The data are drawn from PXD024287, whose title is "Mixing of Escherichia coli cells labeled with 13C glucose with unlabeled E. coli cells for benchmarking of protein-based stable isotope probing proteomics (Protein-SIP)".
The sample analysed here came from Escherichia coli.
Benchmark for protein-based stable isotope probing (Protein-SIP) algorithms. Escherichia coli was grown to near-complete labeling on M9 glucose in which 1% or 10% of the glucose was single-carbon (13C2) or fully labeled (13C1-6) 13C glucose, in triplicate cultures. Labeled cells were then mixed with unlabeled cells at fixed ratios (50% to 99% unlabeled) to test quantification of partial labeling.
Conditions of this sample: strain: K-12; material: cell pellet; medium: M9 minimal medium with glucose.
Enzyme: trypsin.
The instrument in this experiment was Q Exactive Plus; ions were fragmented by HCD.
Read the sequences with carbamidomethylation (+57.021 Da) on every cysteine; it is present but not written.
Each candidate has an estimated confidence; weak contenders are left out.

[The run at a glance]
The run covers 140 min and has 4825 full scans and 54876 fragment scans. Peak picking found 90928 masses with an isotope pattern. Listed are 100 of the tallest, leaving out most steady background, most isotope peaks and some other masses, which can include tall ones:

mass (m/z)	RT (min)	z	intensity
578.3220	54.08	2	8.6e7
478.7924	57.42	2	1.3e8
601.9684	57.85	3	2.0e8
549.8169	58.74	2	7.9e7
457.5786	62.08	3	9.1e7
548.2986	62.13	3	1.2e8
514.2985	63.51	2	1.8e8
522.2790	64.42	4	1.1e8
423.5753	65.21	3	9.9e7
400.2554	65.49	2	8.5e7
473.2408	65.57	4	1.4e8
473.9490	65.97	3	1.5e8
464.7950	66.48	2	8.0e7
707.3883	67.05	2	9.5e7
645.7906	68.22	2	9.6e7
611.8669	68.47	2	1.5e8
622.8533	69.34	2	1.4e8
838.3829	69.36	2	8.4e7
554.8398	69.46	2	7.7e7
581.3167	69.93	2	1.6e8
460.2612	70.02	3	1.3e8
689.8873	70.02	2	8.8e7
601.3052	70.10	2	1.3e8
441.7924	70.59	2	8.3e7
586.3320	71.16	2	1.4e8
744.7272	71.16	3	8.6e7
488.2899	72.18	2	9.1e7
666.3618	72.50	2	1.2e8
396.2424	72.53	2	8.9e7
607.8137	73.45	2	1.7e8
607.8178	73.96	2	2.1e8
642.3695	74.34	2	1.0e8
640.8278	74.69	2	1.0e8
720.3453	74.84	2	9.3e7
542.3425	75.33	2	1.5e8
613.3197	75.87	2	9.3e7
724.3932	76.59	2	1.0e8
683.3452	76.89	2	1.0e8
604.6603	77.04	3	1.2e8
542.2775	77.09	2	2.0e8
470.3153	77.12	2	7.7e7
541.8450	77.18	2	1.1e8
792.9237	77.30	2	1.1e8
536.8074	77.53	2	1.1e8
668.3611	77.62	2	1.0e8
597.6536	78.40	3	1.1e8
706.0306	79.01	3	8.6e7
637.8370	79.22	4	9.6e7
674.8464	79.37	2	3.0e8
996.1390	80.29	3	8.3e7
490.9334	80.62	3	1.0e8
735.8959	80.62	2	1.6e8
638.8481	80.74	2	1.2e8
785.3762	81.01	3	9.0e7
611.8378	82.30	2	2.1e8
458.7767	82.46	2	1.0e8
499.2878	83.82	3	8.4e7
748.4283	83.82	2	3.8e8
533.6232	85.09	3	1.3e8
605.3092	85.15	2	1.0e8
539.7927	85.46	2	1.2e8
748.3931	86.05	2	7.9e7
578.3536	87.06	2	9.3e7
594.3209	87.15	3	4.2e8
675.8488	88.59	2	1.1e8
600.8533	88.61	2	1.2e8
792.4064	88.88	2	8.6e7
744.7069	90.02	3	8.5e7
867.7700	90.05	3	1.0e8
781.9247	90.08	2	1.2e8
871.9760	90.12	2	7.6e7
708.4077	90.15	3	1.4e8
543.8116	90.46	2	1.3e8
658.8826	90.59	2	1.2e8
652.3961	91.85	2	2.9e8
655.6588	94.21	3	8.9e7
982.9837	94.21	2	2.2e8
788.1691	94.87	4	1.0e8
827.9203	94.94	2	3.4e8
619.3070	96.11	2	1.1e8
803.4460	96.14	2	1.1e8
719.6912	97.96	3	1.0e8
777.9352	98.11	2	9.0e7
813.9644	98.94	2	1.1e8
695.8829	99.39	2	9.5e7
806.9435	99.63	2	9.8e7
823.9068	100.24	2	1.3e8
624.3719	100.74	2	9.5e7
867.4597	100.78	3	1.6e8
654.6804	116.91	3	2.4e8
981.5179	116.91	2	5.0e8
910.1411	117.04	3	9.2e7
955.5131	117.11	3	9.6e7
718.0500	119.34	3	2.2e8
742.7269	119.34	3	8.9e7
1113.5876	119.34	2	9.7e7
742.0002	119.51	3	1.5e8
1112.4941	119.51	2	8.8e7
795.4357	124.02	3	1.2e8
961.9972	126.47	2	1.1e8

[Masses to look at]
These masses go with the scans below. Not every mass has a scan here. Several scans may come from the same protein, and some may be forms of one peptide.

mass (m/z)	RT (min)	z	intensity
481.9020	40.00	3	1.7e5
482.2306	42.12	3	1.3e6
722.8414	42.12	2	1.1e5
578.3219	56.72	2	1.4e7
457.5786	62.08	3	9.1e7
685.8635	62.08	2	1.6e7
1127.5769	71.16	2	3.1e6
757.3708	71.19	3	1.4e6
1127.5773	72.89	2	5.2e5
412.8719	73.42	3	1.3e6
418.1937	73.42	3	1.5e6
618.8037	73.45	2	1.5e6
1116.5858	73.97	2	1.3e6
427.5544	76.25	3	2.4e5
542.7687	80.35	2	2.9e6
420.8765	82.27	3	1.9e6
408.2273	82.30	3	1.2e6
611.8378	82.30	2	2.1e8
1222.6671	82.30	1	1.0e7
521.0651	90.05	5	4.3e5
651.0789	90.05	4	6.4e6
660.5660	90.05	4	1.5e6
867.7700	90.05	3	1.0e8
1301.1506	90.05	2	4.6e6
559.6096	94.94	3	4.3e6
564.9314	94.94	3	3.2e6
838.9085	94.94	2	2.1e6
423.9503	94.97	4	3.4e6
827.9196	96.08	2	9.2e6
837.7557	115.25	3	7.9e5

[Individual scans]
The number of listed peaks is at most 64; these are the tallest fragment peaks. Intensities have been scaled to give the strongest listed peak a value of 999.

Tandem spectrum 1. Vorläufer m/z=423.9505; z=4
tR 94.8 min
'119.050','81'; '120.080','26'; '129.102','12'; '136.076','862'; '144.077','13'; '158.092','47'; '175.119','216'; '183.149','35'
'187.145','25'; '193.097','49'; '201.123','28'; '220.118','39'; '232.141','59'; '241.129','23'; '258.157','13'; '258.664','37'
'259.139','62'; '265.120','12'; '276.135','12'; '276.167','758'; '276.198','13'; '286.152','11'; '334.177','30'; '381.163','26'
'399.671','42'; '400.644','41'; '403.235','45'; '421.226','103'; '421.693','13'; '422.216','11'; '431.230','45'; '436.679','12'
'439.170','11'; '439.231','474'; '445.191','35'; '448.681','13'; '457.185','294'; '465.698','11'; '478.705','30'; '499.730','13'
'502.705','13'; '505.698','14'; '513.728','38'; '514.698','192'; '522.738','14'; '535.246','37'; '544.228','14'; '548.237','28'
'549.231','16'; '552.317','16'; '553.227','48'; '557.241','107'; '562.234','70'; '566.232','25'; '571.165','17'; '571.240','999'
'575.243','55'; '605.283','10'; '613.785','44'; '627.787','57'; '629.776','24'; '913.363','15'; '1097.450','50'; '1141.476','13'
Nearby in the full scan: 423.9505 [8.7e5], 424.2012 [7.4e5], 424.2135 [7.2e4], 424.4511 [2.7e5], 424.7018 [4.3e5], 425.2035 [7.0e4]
Peak identities: [(136.076, "immonium Y"), (158.092, "y1-NH3"), (175.119, "y1"), (220.118, "y3^2"), (258.157, "y2-H2O"), (259.139, "y2-NH3"), (265.120, "int YT"), (276.167, "y2"), (334.177, "b3"), (403.235, "a4"), (431.230, "b4"), (439.231, "y3"), (552.317, "y4"), (566.232, "y9-H2O^2"), (575.243, "y9^2"), (913.363, "b8"), (1141.476, "b10")]
Candidate peptides:
#1 LGYPITDDLDIYTR plus a calcium ion in place of two protons (+37.947 Da), site not determined: fairly confident, 90%
Source protein: Outer membrane protein A (ompA, P0A911)

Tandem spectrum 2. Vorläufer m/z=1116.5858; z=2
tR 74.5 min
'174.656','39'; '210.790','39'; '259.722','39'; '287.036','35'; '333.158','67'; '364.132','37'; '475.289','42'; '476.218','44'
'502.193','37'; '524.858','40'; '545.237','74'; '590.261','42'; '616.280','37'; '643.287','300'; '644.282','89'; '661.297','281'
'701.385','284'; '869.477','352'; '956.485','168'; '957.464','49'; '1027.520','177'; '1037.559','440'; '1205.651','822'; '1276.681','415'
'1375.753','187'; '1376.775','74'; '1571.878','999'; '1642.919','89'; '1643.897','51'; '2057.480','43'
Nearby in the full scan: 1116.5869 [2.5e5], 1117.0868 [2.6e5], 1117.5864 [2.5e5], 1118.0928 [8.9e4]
Peak identities: [(333.158, "b3"), (475.289, "y4"), (502.193, "b5-NH3"), (590.261, "b6"), (643.287, "b7-H2O"), (661.297, "b7"), (701.385, "y6"), (869.477, "y8"), (956.485, "b10"), (1027.520, "b11"), (1037.559, "y10"), (1205.651, "y12"), (1276.681, "y13"), (1375.753, "y14"), (1571.878, "y16"), (1642.919, "y17")]
Candidate peptides:
#1 FGQGEAAPVVAPAPAPAPEVQTK: fairly confident, 90%
Source protein: Outer membrane protein A (ompA, P0A911)

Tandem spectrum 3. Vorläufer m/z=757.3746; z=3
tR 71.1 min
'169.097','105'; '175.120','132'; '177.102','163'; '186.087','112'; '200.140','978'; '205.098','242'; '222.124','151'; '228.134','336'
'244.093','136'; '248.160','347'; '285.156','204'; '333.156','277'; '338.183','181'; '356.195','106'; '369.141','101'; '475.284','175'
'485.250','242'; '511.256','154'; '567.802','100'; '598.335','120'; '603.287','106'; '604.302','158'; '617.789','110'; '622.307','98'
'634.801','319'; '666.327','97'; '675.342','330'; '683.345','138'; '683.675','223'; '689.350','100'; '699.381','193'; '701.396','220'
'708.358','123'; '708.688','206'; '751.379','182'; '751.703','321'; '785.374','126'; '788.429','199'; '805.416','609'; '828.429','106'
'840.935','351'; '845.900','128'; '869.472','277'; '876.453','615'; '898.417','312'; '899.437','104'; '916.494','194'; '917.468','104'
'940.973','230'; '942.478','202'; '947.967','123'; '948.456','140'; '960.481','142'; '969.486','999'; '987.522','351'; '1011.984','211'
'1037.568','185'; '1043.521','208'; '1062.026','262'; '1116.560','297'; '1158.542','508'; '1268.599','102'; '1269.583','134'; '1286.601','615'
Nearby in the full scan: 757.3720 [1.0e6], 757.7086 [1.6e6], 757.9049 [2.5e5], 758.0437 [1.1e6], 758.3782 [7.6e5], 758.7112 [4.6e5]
Peak identities: no ion series assigned
Candidate peptides: none found

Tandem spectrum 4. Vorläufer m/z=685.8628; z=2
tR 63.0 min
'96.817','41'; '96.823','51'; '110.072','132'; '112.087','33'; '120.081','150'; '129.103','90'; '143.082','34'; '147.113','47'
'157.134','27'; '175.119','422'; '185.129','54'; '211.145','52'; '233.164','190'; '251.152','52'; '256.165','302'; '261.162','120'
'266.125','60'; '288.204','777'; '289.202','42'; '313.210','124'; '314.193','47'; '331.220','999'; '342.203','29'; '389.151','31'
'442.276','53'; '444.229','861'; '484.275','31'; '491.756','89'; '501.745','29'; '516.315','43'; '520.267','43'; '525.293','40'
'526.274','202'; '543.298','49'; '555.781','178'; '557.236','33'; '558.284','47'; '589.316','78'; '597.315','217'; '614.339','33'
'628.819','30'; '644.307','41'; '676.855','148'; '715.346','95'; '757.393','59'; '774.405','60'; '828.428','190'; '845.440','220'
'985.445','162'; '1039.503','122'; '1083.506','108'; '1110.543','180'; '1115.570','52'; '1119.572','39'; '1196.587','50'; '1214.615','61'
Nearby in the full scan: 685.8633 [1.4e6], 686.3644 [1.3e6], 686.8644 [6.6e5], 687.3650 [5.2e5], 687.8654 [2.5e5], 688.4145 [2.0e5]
Peak identities: [(112.087, "immonium R-NH3"), (143.082, "b2"), (157.134, "int AL-CO"), (175.119, "y1"), (185.129, "int AL"), (256.165, "b3"), (313.210, "y2-H2O"), (314.193, "y2-NH3"), (331.220, "y2"), (342.203, "int LID"), (389.151, "int IDC"), (444.229, "y7^2"), (484.275, "b5"), (501.745, "y8^2"), (525.293, "y4-H2O"), (526.274, "y4-NH3"), (543.298, "y4"), (558.284, "y9^2"), (597.315, "y5-NH3"), (614.339, "y5"), (644.307, "b6"), (676.855, "p-H2O^2"), (757.393, "b7"), (828.428, "b8"), (985.445, "y8-NH3"), (1115.570, "y9")]
Candidate peptides:
#1 AALIDCLAPDRR: confident, 99%
Source protein: Outer membrane protein A (ompA, P0A911)

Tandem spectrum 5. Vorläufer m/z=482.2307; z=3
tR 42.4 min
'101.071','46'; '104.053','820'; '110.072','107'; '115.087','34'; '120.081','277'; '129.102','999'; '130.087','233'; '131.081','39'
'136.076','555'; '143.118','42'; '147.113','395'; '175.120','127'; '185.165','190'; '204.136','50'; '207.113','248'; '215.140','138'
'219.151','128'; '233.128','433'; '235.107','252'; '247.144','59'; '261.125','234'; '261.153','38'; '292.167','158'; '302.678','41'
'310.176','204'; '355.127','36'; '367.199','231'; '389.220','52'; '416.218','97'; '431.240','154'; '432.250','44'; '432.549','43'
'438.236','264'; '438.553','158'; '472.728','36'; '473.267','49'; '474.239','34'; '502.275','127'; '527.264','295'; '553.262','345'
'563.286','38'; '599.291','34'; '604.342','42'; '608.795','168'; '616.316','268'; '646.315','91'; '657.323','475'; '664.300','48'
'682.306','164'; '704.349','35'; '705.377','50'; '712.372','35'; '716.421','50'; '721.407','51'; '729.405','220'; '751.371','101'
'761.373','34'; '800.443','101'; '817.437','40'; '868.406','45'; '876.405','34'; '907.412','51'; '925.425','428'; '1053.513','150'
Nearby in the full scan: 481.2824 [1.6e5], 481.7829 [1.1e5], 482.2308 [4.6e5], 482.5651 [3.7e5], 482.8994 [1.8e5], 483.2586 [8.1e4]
Peak identities: [(104.053, "immonium M"), (129.102, "y1-H2O"), (130.087, "y1-NH3"), (136.076, "immonium Y"), (147.113, "y1"), (207.113, "int AY-CO"), (233.128, "int PY-CO"), (235.107, "int AY"), (261.125, "int PY"), (292.167, "y2-H2O"), (310.176, "y2"), (389.220, "int PYK"), (438.236, "y4"), (438.553, "y12^3"), (527.264, "y10^2"), (553.262, "y5"), (608.795, "y11^2"), (657.323, "y12^2"), (682.306, "y6"), (868.406, "y8"), (907.412, "y9-H2O"), (925.425, "y9"), (1053.513, "y10")]
Candidate peptides:
#1 MPYKGSVEN[Deamidated]GAYK: confident, 99%
Source protein: Outer membrane protein A (ompA, P0A911)

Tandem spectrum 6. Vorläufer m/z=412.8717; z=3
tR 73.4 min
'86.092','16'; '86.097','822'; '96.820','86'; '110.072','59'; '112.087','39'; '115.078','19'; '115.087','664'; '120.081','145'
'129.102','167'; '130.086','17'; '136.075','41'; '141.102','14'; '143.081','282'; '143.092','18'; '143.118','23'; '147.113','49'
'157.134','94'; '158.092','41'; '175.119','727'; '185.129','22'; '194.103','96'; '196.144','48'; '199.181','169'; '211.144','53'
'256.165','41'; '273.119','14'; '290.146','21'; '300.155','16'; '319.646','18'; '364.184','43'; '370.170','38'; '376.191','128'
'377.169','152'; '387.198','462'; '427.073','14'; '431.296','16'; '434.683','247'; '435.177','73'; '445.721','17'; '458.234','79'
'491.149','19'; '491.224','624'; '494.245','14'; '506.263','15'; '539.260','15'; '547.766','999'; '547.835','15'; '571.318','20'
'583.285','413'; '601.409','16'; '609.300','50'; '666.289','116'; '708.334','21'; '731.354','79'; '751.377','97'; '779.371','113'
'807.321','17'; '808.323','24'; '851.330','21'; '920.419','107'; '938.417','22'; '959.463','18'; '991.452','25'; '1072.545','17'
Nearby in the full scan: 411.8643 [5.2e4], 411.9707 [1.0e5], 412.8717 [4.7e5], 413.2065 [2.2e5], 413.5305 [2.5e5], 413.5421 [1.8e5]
Against scan 4, the neutral mass is about 134.12 Da lighter. The peaks in common include scan 4's b2, b3 and y1. Shifted by that mass, divided by the ion's charge: scan 4's y8^2 to 434.683 (y7^2 here), y9^2 to 491.224 (y8^2 here).
Peak identities: [(86.097, "immonium L/I"), (112.087, "immonium R-NH3"), (115.087, "a2"), (143.081, "b2"), (157.134, "int AL-CO"), (158.092, "y1-NH3"), (175.119, "y1"), (185.129, "int AL"), (194.103, "y3^2"), (256.165, "b3"), (273.119, "y2-NH3"), (290.146, "y2"), (364.184, "int LID[Cation:Na]"), (370.170, "y3-NH3"), (387.198, "y3"), (434.683, "y7^2"), (458.234, "y4"), (491.224, "y8^2"), (506.263, "b5"), (547.766, "y9^2"), (571.318, "y5"), (583.285, "y10^2"), (666.289, "b6"), (731.354, "y6"), (751.377, "a7"), (779.371, "b7"), (851.330, "y7-NH3")]
Candidate peptides:
#1 AALIDCLAPDR and a sodium ion in place of a proton (+21.982 Da), position not fixed by the fragments: fairly confident, 90%
Source protein: Outer membrane protein A (ompA, P0A911)

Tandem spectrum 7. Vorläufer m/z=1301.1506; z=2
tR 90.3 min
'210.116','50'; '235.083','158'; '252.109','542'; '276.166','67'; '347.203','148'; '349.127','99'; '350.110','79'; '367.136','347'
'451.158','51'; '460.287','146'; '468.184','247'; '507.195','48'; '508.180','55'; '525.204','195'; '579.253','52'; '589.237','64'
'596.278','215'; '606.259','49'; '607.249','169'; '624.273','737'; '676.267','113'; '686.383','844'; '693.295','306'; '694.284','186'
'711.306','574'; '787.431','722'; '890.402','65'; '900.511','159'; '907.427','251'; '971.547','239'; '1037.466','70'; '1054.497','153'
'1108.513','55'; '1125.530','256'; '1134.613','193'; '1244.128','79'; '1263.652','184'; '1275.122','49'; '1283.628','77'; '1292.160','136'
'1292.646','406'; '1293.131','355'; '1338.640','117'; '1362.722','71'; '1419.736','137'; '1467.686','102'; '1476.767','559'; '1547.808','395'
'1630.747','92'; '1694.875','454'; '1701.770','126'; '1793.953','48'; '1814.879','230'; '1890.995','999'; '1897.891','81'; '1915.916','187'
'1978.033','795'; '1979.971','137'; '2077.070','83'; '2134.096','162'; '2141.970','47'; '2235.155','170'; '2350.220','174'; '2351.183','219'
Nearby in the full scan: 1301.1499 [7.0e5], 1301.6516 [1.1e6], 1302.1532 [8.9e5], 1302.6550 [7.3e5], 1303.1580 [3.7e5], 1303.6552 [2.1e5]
Peak identities: [(235.083, "b2-NH3"), (252.109, "b2"), (276.166, "y2"), (347.203, "y3"), (349.127, "b3-H2O"), (350.110, "b3-NH3"), (367.136, "b3"), (451.158, "b4-NH3"), (460.287, "y4"), (468.184, "b4"), (507.195, "b5-H2O"), (508.180, "b5-NH3"), (525.204, "b5"), (596.278, "a6"), (606.259, "b6-H2O"), (607.249, "b6-NH3"), (624.273, "b6"), (686.383, "y6"), (693.295, "b7-H2O"), (694.284, "b7-NH3"), (711.306, "b7"), (787.431, "y7"), (890.402, "b9-NH3"), (900.511, "y8"), (907.427, "b9"), (971.547, "y9"), (1037.466, "b10-NH3"), (1054.497, "b10"), (1108.513, "b11-NH3"), (1125.530, "b11"), (1134.613, "y10"), (1244.128, "y24^2"), (1263.652, "y11"), (1292.646, "p-NH3^2"), (1338.640, "b14"), (1362.722, "y12"), (1419.736, "y13"), (1467.686, "b15"), (1476.767, "y14"), (1547.808, "y15"), (1630.747, "b16"), (1694.875, "y16"), (1701.770, "b17"), (1793.953, "y17"), (1814.879, "b18"), (1890.995, "y18"), (1897.891, "b19-H2O"), (1915.916, "b19"), (1978.033, "y19"), (2134.096, "y21"), (2235.155, "y22")]
Candidate peptides:
#1 NHDTGVSPVFAGGVEYAITPEIATR: confident, 99%
Source protein: Outer membrane protein A (ompA, P0A911)

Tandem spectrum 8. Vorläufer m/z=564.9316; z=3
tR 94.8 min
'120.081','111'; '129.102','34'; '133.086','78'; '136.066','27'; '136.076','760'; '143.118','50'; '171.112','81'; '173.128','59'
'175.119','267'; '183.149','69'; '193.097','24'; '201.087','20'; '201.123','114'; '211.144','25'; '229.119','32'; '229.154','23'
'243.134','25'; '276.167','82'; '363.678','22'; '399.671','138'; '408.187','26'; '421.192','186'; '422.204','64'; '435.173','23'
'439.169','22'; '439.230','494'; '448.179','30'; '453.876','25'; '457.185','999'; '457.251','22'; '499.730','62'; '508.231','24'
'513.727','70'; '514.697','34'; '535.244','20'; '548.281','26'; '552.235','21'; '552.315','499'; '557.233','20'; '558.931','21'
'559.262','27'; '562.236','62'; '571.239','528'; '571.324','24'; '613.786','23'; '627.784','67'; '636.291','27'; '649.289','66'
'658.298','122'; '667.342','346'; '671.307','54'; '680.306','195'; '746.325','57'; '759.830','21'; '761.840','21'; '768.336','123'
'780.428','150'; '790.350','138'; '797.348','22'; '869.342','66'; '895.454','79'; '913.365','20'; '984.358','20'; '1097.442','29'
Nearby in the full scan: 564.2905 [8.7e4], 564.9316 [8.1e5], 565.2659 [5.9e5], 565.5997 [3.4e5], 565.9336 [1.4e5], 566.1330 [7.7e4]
Same neutral mass as scan 1, in a different charge state and at about the same time. Shared peaks include that scan's b8, y1, y2, y3 and y4.
Peak identities: [(136.076, "immonium Y"), (143.118, "a2"), (171.112, "b2"), (175.119, "y1"), (183.149, "int PI-CO"), (201.123, "int DL-CO"), (211.144, "int PI"), (229.119, "int DL"), (276.167, "y2"), (422.204, "y3-NH3"), (439.230, "y3"), (453.876, "y11^3"), (508.231, "y12^3"), (552.315, "y4"), (558.931, "p-H2O^3"), (559.262, "p-NH3^3"), (667.342, "y5"), (671.307, "y11-H2O^2"), (680.306, "y11^2"), (761.840, "y12^2"), (780.428, "y6"), (790.350, "y13^2"), (895.454, "y7"), (913.365, "b8")]
Candidate peptides:
#1 LGYPITDDLDIYTR, carrying a calcium ion in place of two protons (+37.947 Da) at an undetermined site: fairly confident, 90%
Source protein: Outer membrane protein A (ompA, P0A911)

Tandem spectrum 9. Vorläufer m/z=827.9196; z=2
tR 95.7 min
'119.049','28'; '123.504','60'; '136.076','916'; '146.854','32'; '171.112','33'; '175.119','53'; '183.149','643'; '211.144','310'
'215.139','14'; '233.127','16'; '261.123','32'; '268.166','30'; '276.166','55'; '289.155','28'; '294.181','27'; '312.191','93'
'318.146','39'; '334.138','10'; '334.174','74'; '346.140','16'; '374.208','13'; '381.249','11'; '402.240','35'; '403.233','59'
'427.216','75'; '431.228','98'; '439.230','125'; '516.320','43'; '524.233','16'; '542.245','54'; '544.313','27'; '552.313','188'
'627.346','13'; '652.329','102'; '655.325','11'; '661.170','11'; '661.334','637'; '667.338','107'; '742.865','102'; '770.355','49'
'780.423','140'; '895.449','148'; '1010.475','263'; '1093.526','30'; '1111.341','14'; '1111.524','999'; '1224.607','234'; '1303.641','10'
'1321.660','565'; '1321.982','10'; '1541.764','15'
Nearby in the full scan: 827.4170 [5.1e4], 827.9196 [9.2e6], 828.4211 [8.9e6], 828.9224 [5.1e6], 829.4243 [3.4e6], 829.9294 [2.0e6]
Relative to scan 1, the neutral mass is about 37.95 Da lighter. The peaks in common include scan 1's b3, b4, y1, y2, y3 and y4.
Peak identities: [(136.076, "immonium Y"), (171.112, "b2"), (175.119, "y1"), (183.149, "int PI-CO"), (211.144, "int PI"), (215.139, "int IT"), (233.127, "int YP-CO"), (261.123, "int YP"), (276.166, "y2"), (294.181, "int PIT-H2O"), (312.191, "int PIT"), (318.146, "int GYP"), (334.174, "b3"), (374.208, "int YPI"), (403.233, "a4"), (427.216, "int PITD"), (431.228, "b4"), (439.230, "y3"), (516.320, "a5"), (542.245, "int PITDD"), (544.313, "b5"), (552.313, "y4"), (627.346, "b6-H2O"), (652.329, "y11-H2O^2"), (655.325, "int PITDDL"), (661.334, "y11^2"), (667.338, "y5"), (742.865, "y12^2"), (780.423, "y6"), (895.449, "y7"), (1010.475, "y8"), (1111.524, "y9"), (1224.607, "y10"), (1303.641, "y11-H2O"), (1321.660, "y11")]
Candidate peptides:
#1 LGYPITDDLDIYTR: confident, 99%
Source protein: Outer membrane protein A (ompA, P0A911)

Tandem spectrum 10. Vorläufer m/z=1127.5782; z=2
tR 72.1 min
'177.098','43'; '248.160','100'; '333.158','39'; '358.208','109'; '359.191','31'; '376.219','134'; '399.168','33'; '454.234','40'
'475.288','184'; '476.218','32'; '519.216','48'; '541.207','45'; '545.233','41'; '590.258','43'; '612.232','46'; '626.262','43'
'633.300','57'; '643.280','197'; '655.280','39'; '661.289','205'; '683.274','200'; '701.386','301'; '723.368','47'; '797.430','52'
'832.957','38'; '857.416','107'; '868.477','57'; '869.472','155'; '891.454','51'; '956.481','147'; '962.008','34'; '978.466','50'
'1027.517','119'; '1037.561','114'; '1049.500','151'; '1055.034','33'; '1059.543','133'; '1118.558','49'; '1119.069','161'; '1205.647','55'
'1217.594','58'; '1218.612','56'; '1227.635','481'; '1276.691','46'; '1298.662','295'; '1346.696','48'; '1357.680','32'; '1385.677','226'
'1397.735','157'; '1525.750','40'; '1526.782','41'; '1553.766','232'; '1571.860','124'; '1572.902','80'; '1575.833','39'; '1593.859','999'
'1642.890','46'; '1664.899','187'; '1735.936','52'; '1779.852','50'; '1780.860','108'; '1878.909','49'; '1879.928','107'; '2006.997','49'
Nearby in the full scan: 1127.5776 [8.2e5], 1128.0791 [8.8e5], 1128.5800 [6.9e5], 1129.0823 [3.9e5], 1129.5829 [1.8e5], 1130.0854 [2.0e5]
Peak identities: no ion series assigned
Candidate peptides: no reliable match

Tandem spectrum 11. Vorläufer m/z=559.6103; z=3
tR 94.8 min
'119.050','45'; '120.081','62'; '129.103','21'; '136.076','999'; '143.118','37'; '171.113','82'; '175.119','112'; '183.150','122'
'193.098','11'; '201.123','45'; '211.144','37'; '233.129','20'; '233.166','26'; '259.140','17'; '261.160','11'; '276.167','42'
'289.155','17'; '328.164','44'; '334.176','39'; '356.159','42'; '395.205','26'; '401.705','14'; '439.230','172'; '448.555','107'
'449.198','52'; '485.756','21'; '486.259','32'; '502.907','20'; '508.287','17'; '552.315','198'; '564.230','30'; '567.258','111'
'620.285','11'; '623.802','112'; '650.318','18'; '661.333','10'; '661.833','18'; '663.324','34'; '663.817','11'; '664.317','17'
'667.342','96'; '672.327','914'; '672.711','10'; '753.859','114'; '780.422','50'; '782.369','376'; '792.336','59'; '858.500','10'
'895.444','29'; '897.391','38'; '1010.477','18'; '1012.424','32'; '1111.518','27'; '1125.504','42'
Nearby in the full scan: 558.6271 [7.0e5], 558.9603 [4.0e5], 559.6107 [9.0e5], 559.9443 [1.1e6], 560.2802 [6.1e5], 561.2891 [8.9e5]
Compared with scan 9, this peptide measures about 21.98 Da heavier. The peaks in common include that scan's b3, y1, y2, y3, y4, y5, y6 and y7. Moved by the same mass, divided by the ion's charge: that scan's y11^2 to 672.327, y12^2 to 753.859.
Peak identities: [(136.076, "immonium Y"), (143.118, "a2"), (171.113, "b2"), (175.119, "y1"), (183.150, "int PI-CO"), (211.144, "int PI"), (259.140, "y2-NH3"), (276.167, "y2"), (334.176, "b3"), (439.230, "y3"), (448.555, "y11^3"), (449.198, "int PITD[Cation:Na]"), (502.907, "y12^3"), (552.315, "y4"), (564.230, "int PITD[Cation:Na]D"), (567.258, "y9^2"), (623.802, "y10^2"), (650.318, "y5-NH3"), (663.324, "y11-H2O^2"), (663.817, "y11-NH3^2"), (664.317, "y11-NH3^2 M+1"), (667.342, "y5"), (672.327, "y11^2"), (753.859, "y12^2"), (780.422, "y6"), (782.369, "b7"), (895.444, "y7"), (897.391, "b8"), (1010.477, "b9"), (1125.504, "b10")]
Candidate peptides:
#1 LGYPITDDLDIYTR + a sodium ion in place of a proton (+21.982 Da) (site open): fairly confident, 90%
Source protein: Outer membrane protein A (ompA, P0A911)

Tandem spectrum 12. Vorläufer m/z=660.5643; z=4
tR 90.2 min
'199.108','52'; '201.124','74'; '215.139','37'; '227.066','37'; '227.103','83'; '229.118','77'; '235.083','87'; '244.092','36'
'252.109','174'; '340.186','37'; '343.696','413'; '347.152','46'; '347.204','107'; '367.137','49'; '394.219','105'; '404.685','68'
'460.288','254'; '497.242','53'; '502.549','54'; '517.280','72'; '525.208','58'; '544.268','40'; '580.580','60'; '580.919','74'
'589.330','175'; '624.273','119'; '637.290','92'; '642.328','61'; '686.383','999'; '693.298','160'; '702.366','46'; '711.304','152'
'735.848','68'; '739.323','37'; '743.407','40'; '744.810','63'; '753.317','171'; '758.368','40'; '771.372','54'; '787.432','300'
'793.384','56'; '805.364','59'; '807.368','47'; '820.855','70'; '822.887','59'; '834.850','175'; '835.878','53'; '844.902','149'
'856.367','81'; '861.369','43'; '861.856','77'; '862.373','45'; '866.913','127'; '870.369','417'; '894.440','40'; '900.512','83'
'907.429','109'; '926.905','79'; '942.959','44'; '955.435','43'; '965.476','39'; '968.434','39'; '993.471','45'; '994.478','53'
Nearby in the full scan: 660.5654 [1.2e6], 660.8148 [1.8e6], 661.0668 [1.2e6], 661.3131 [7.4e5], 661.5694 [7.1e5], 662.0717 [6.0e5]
Against scan 7, the neutral mass is about 37.94 Da heavier. Recurring here: that scan's b6, b7, b9, y3, y4, y6, y7 and y8.
Peak identities: [(199.108, "int TP"), (215.139, "int IT"), (227.103, "int PE"), (235.083, "b2-NH3"), (252.109, "b2"), (340.186, "int PEI"), (343.696, "y6^2"), (347.152, "b7-H2O^2"), (347.204, "y3"), (367.137, "b3"), (394.219, "y7^2"), (404.685, "b8^2"), (460.288, "y4"), (525.208, "b5"), (589.330, "y5"), (624.273, "b6"), (686.383, "y6"), (693.298, "b7-H2O"), (711.304, "b7"), (744.810, "b15-NH3^2"), (753.317, "b15^2"), (787.432, "y7"), (793.384, "y15^2"), (834.850, "b16^2"), (861.369, "b17-H2O^2"), (861.856, "b17-NH3^2"), (866.913, "y16^2"), (870.369, "b17^2"), (900.512, "y8"), (907.429, "b9"), (926.905, "b18^2"), (968.434, "b19-H2O^2")]
Candidate peptides:
#1 NHDTGVSPVFAGGVEYAITPEIATR + a calcium ion in place of two protons (+37.947 Da) (site open): fairly confident, 90%
Source protein: Outer membrane protein A (ompA, P0A911)

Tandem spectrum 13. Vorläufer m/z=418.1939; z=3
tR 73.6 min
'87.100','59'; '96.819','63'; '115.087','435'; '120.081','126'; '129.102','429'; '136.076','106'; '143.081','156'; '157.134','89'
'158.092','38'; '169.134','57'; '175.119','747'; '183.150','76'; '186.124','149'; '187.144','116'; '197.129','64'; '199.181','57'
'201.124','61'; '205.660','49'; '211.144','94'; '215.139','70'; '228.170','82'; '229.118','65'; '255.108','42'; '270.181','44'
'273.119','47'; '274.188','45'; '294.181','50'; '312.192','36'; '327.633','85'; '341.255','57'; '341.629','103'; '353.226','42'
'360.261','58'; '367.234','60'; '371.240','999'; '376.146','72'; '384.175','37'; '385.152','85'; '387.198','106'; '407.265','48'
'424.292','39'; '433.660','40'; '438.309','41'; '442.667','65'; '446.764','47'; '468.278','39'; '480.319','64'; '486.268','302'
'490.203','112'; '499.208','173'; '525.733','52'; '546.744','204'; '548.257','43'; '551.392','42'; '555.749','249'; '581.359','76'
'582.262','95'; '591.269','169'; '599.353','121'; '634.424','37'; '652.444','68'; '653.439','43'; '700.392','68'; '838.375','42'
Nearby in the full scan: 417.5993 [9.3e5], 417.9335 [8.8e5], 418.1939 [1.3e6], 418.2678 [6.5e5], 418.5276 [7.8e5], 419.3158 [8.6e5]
Compared with scan 6, this peptide measures about 15.97 Da heavier. Shared peaks include scan 6's b2, y1 and y3. Moved by the same mass, divided by the ion's charge: scan 6's y7^2 to 442.667, y8^2 to 499.208, y9^2 to 555.749, y10^2 to 591.269.
Peak identities: [(115.087, "a2"), (143.081, "b2"), (158.092, "y1-NH3"), (175.119, "y1"), (228.170, "a3"), (273.119, "y2-NH3"), (387.198, "y3"), (433.660, "y7-H2O^2"), (442.667, "y7^2"), (490.203, "y8-H2O^2"), (499.208, "y8^2"), (546.744, "y9-H2O^2"), (555.749, "y9^2"), (582.262, "y10-H2O^2"), (591.269, "y10^2")]
Candidate peptides:
#1 AALIDCLAPDR + a calcium ion in place of two protons (+37.947 Da) (site open): fairly confident, 90%
Source protein: Outer membrane protein A (ompA, P0A911)

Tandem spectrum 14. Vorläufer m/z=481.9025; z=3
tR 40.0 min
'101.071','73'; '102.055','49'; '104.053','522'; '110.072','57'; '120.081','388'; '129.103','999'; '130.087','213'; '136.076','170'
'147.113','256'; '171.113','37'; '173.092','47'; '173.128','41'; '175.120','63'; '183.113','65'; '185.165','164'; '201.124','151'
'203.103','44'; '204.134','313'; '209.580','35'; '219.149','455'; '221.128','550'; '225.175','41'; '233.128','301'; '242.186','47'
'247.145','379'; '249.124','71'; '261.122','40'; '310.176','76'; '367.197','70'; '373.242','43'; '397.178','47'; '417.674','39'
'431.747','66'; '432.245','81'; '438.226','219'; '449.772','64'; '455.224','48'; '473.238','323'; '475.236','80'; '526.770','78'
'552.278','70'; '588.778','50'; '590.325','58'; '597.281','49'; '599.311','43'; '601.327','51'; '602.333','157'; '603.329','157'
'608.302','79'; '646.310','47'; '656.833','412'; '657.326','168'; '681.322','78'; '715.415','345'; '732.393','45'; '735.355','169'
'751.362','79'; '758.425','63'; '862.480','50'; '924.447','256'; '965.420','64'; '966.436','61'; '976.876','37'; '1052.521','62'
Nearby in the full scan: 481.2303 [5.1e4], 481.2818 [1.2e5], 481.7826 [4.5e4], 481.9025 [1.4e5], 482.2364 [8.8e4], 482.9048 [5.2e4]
Against scan 5, this peptide measures about 0.98 Da lighter. Shared peaks include scan 5's y1, y2 and y4. Shifted by that mass, divided by the ion's charge: scan 5's y5 to 552.278, y6 to 681.322, y9 to 924.447, y10 to 1052.521, y10^2 to 526.770.
Peak identities: [(102.055, "immonium E"), (104.053, "immonium M"), (129.103, "y1-H2O"), (130.087, "y1-NH3"), (136.076, "immonium Y"), (147.113, "y1"), (310.176, "y2"), (438.226, "y4"), (526.770, "y10^2"), (552.278, "y5"), (608.302, "y11^2"), (646.310, "b6-H2O"), (656.833, "y12^2"), (681.322, "y6"), (924.447, "y9"), (1052.521, "y10")]
Candidate peptides:
#1 MPYKGSVENGAYK: confident, 99%
Source protein: Outer membrane protein A (ompA, P0A911)

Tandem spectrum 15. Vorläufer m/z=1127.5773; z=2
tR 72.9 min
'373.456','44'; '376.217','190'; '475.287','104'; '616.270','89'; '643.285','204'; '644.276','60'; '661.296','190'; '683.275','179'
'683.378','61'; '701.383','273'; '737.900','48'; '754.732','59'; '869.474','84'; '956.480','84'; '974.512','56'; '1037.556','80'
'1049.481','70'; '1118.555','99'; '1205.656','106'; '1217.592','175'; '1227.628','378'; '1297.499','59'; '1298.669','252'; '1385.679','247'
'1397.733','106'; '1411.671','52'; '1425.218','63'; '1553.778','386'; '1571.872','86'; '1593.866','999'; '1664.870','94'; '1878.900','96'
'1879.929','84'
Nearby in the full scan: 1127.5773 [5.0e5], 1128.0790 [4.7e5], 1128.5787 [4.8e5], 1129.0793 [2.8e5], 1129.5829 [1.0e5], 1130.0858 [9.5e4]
Peak identities: no ion series assigned
Candidate peptides: no confident match

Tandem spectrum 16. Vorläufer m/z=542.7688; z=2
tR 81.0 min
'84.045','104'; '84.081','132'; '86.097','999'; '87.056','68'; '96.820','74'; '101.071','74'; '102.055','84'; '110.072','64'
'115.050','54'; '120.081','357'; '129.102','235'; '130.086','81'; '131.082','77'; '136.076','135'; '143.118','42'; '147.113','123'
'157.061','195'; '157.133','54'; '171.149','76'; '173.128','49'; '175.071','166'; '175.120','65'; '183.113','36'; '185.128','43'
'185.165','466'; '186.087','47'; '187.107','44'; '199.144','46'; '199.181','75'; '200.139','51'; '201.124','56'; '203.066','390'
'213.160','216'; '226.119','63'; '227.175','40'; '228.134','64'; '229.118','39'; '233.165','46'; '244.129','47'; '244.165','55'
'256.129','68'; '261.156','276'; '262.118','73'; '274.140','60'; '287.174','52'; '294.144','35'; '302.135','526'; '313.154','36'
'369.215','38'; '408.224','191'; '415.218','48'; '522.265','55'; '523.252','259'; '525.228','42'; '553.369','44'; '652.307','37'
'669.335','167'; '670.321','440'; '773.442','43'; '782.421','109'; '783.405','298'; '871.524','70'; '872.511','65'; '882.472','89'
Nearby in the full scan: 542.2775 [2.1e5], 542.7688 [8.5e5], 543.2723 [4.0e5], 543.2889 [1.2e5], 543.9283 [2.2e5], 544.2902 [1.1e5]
Peak identities: [(84.081, "immonium K-NH3"), (86.097, "immonium L/I"), (87.056, "immonium N"), (120.081, "immonium F"), (129.102, "y1-H2O"), (130.086, "y1-NH3"), (147.113, "y1"), (175.071, "a2"), (185.165, "int VL-CO"), (203.066, "b2"), (213.160, "int VL"), (244.129, "y2-NH3"), (261.156, "y2"), (262.118, "int FN"), (274.140, "a3"), (302.135, "b3"), (408.224, "y3"), (415.218, "b4"), (523.252, "y4"), (670.321, "y5"), (783.405, "y6"), (882.472, "y7")]
Candidate peptides:
#1 SDVLFN[Deamidated]FNK: confident, 99%
Source protein: Outer membrane protein A (ompA, P0A911)

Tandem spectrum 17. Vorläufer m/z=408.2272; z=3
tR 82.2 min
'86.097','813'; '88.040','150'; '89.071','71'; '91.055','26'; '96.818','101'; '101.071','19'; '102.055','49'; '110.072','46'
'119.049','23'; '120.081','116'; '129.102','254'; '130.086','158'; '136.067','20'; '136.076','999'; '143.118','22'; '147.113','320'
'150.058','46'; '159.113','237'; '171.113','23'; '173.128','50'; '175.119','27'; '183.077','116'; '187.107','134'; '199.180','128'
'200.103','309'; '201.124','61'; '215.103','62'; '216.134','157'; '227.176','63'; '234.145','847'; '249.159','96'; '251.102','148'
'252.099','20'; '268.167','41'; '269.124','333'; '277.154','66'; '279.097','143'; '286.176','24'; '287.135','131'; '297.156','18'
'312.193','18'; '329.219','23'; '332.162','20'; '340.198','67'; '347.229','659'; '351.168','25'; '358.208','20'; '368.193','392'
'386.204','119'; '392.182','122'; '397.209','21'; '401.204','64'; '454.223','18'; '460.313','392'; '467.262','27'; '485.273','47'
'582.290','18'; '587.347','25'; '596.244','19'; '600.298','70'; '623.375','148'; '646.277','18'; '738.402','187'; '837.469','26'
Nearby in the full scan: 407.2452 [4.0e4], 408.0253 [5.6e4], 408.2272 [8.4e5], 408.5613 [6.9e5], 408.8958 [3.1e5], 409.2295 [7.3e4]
Peak identities: [(86.097, "immonium L/I"), (88.040, "immonium D"), (101.071, "immonium Q"), (129.102, "y1-H2O"), (130.086, "y1-NH3"), (136.076, "immonium Y"), (147.113, "y1"), (159.113, "int SV-CO"), (173.128, "int IS-CO"), (183.077, "b2-NH3"), (187.107, "int SV"), (199.180, "int LI-CO"), (200.103, "b2"), (201.124, "int IS"), (215.103, "int VD"), (216.134, "y2-H2O"), (227.176, "int LI"), (234.145, "y2"), (249.159, "int YL-CO"), (251.102, "int DY-CO"), (268.167, "int SVV-H2O"), (269.124, "b3-H2O"), (277.154, "int YL"), (279.097, "int DY"), (286.176, "int SVV"), (287.135, "b3"), (312.193, "y5^2"), (329.219, "y3-H2O"), (347.229, "y3"), (358.208, "a4"), (368.193, "b4-H2O"), (386.204, "b4"), (392.182, "int DYL"), (401.204, "int SVVD"), (460.313, "y4"), (467.262, "b5-H2O"), (485.273, "b5"), (582.290, "b6-H2O"), (600.298, "b6"), (623.375, "y5"), (738.402, "y6"), (837.469, "y7")]
Candidate peptides:
#1 AQSVVDYLISK: confident, 99%
Source protein: Outer membrane protein A (ompA, P0A911)

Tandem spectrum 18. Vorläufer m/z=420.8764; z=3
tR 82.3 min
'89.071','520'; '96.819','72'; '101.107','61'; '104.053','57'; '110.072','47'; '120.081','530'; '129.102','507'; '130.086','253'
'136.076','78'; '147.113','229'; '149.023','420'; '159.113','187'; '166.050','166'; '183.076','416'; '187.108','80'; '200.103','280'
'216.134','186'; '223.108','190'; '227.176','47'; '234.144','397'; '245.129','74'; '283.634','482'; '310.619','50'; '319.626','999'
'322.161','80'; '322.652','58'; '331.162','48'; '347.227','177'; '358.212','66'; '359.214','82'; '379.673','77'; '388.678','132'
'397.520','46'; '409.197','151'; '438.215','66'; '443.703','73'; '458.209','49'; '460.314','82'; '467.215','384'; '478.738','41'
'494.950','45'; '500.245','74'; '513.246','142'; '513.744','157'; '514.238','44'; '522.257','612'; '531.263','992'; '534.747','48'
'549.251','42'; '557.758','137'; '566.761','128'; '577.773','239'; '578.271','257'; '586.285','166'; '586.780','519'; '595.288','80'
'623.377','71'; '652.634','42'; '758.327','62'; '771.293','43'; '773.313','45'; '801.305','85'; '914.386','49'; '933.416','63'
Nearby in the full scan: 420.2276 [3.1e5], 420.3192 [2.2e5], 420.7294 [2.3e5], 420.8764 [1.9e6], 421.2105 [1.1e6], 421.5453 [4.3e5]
Compared with scan 17, this peptide measures about 37.95 Da heavier. The peaks in common include that scan's b2, y1, y2, y3, y4 and y5.
Peak identities: [(101.107, "immonium K"), (129.102, "y1-H2O"), (130.086, "y1-NH3"), (136.076, "immonium Y"), (147.113, "y1"), (159.113, "int SV-CO"), (183.076, "b2-NH3"), (187.108, "int SV"), (200.103, "b2"), (216.134, "y2-H2O"), (227.176, "int LI"), (234.144, "y2"), (347.227, "y3"), (379.673, "y6-H2O^2"), (388.678, "y6^2"), (438.215, "y7^2"), (460.314, "y4"), (478.738, "y8-H2O^2"), (522.257, "y9-H2O^2"), (531.263, "y9^2"), (586.285, "y10-H2O^2"), (586.780, "y10-NH3^2"), (595.288, "y10^2"), (623.377, "y5"), (758.327, "y6-H2O"), (773.313, "a7"), (801.305, "b7"), (914.386, "b8")]
Candidate peptides:
#1 AQSVVDYLISK with a calcium ion in place of two protons (+37.947 Da) (unlocalised): fairly confident, 90%
Source protein: Outer membrane protein A (ompA, P0A911)

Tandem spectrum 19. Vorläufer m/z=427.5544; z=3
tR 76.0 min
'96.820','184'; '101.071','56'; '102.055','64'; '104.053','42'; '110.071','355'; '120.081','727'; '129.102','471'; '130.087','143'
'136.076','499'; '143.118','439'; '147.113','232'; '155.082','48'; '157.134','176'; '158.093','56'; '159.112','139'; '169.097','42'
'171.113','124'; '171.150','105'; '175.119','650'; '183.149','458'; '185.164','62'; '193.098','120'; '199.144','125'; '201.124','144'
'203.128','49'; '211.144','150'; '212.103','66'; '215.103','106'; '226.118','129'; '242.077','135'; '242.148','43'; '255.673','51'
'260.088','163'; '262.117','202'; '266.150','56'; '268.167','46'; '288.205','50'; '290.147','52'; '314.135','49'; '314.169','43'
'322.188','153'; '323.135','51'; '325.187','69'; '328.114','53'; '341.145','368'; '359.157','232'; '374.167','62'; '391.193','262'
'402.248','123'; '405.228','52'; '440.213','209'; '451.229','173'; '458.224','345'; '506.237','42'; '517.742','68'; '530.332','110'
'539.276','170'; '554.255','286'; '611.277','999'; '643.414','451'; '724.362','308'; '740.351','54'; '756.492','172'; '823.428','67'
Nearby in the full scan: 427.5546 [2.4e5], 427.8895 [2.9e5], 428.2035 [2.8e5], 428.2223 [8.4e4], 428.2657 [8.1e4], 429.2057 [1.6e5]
Peak identities: [(136.076, "immonium Y"), (143.118, "int LG-CO"), (158.093, "y1-NH3"), (171.113, "int LG"), (171.150, "int VV-CO"), (175.119, "y1"), (199.144, "int VV"), (242.077, "b3-H2O"), (260.088, "b3"), (290.147, "y2"), (341.145, "b4-H2O"), (359.157, "b4"), (374.167, "y3-NH3"), (391.193, "y3"), (440.213, "b5-H2O"), (458.224, "b5"), (539.276, "b6-H2O"), (554.255, "y4"), (611.277, "y5"), (724.362, "y6"), (823.428, "y7")]
Candidate peptides:
#1 DGSVVVLGYTDR: confident, 99%
Source protein: Outer membrane protein A (ompA, P0A911)

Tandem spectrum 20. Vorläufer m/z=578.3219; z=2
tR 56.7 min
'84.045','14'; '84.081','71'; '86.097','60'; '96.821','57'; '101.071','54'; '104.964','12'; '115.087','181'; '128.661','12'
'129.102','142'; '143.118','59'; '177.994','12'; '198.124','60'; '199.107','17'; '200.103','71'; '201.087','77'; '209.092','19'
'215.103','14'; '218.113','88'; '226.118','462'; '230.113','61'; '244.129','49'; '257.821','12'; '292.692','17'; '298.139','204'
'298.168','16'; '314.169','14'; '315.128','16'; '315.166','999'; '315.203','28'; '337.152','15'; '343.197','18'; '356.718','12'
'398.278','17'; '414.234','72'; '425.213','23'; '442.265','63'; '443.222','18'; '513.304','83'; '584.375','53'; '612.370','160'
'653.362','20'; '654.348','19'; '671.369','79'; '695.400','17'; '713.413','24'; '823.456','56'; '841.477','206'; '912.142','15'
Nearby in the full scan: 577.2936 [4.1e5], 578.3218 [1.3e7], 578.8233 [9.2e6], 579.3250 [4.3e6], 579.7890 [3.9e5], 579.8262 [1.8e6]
Peak identities: [(84.045, "immonium Q-NH3"), (84.081, "immonium K-NH3"), (86.097, "immonium L/I"), (101.071, "immonium Q"), (143.118, "a2"), (198.124, "int QP-CO"), (200.103, "y2-H2O"), (201.087, "y2-NH3"), (215.103, "int DV"), (218.113, "y2"), (226.118, "int QP"), (230.113, "int TQ"), (244.129, "int KD"), (298.139, "y3-NH3"), (314.169, "int DVV"), (315.166, "y3"), (343.197, "int KDV"), (414.234, "b4"), (425.213, "y4-H2O"), (442.265, "int KDVV"), (443.222, "y4"), (513.304, "b5"), (584.375, "a6"), (612.370, "b6"), (713.413, "b7"), (841.477, "b8")]
Candidate peptides:
#1 GIKDVVTQPQA: confident, 99%
Source protein: Outer membrane protein A (ompA, P0A911)

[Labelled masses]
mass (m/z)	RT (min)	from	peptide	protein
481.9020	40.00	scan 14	MPYKGSVENGAYK	ompA
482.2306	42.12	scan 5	MPYKGSVEN[Deamidated]GAYK	ompA
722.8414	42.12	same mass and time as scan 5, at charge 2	MPYKGSVEN[Deamidated]GAYK	ompA
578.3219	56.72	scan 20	GIKDVVTQPQA	ompA
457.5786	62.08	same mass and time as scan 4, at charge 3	AALIDCLAPDRR	ompA
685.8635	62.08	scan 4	AALIDCLAPDRR	ompA
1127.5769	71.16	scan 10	no label	-
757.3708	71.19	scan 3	no label	-
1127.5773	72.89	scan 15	no label	-
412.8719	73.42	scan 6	AALIDCLAPDR with a sodium ion in place of a proton (+21.982 Da) (unlocalised)	ompA
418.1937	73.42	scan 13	AALIDCLAPDR, carrying a calcium ion in place of two protons (+37.947 Da) at an undetermined site	ompA
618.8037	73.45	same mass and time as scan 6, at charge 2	AALIDCLAPDR with a sodium ion in place of a proton (+21.982 Da); the site is not settled	ompA
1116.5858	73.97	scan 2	FGQGEAAPVVAPAPAPAPEVQTK	ompA
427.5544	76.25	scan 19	DGSVVVLGYTDR	ompA
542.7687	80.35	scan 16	SDVLFN[Deamidated]FNK	ompA
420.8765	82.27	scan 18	AQSVVDYLISK, carrying a calcium ion in place of two protons (+37.947 Da) at an undetermined site	ompA
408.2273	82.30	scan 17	AQSVVDYLISK	ompA
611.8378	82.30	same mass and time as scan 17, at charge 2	AQSVVDYLISK	ompA
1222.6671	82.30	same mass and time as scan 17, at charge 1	AQSVVDYLISK	ompA
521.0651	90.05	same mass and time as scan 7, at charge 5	NHDTGVSPVFAGGVEYAITPEIATR	ompA
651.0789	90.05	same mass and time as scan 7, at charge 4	NHDTGVSPVFAGGVEYAITPEIATR	ompA
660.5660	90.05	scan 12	NHDTGVSPVFAGGVEYAITPEIATR with a calcium ion in place of two protons (+37.947 Da); the site is not settled	ompA
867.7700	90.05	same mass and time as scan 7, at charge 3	NHDTGVSPVFAGGVEYAITPEIATR	ompA
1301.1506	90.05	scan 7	NHDTGVSPVFAGGVEYAITPEIATR	ompA
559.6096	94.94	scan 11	LGYPITDDLDIYTR with a sodium ion in place of a proton (+21.982 Da); the site is not settled	ompA
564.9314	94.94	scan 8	LGYPITDDLDIYTR and a calcium ion in place of two protons (+37.947 Da), position not fixed by the fragments	ompA
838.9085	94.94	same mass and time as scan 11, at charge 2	LGYPITDDLDIYTR plus a sodium ion in place of a proton (+21.982 Da), site not determined	ompA
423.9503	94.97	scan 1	LGYPITDDLDIYTR plus a calcium ion in place of two protons (+37.947 Da), site not determined	ompA
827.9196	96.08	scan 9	LGYPITDDLDIYTR	ompA
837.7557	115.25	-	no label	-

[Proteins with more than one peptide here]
- Scans 1, 2, 4, 5, 6, 7, 8, 9, 11, 12, 13, 14, 16, 17, 18, 19 and 20: 10 peptides of Outer membrane protein A (ompA, P0A911). These scans cover residues 82-94, 104-117, 135-159, 191-213, 219-227, 252-263, 278-288, 318-329 and 336-346 of its 346 residues.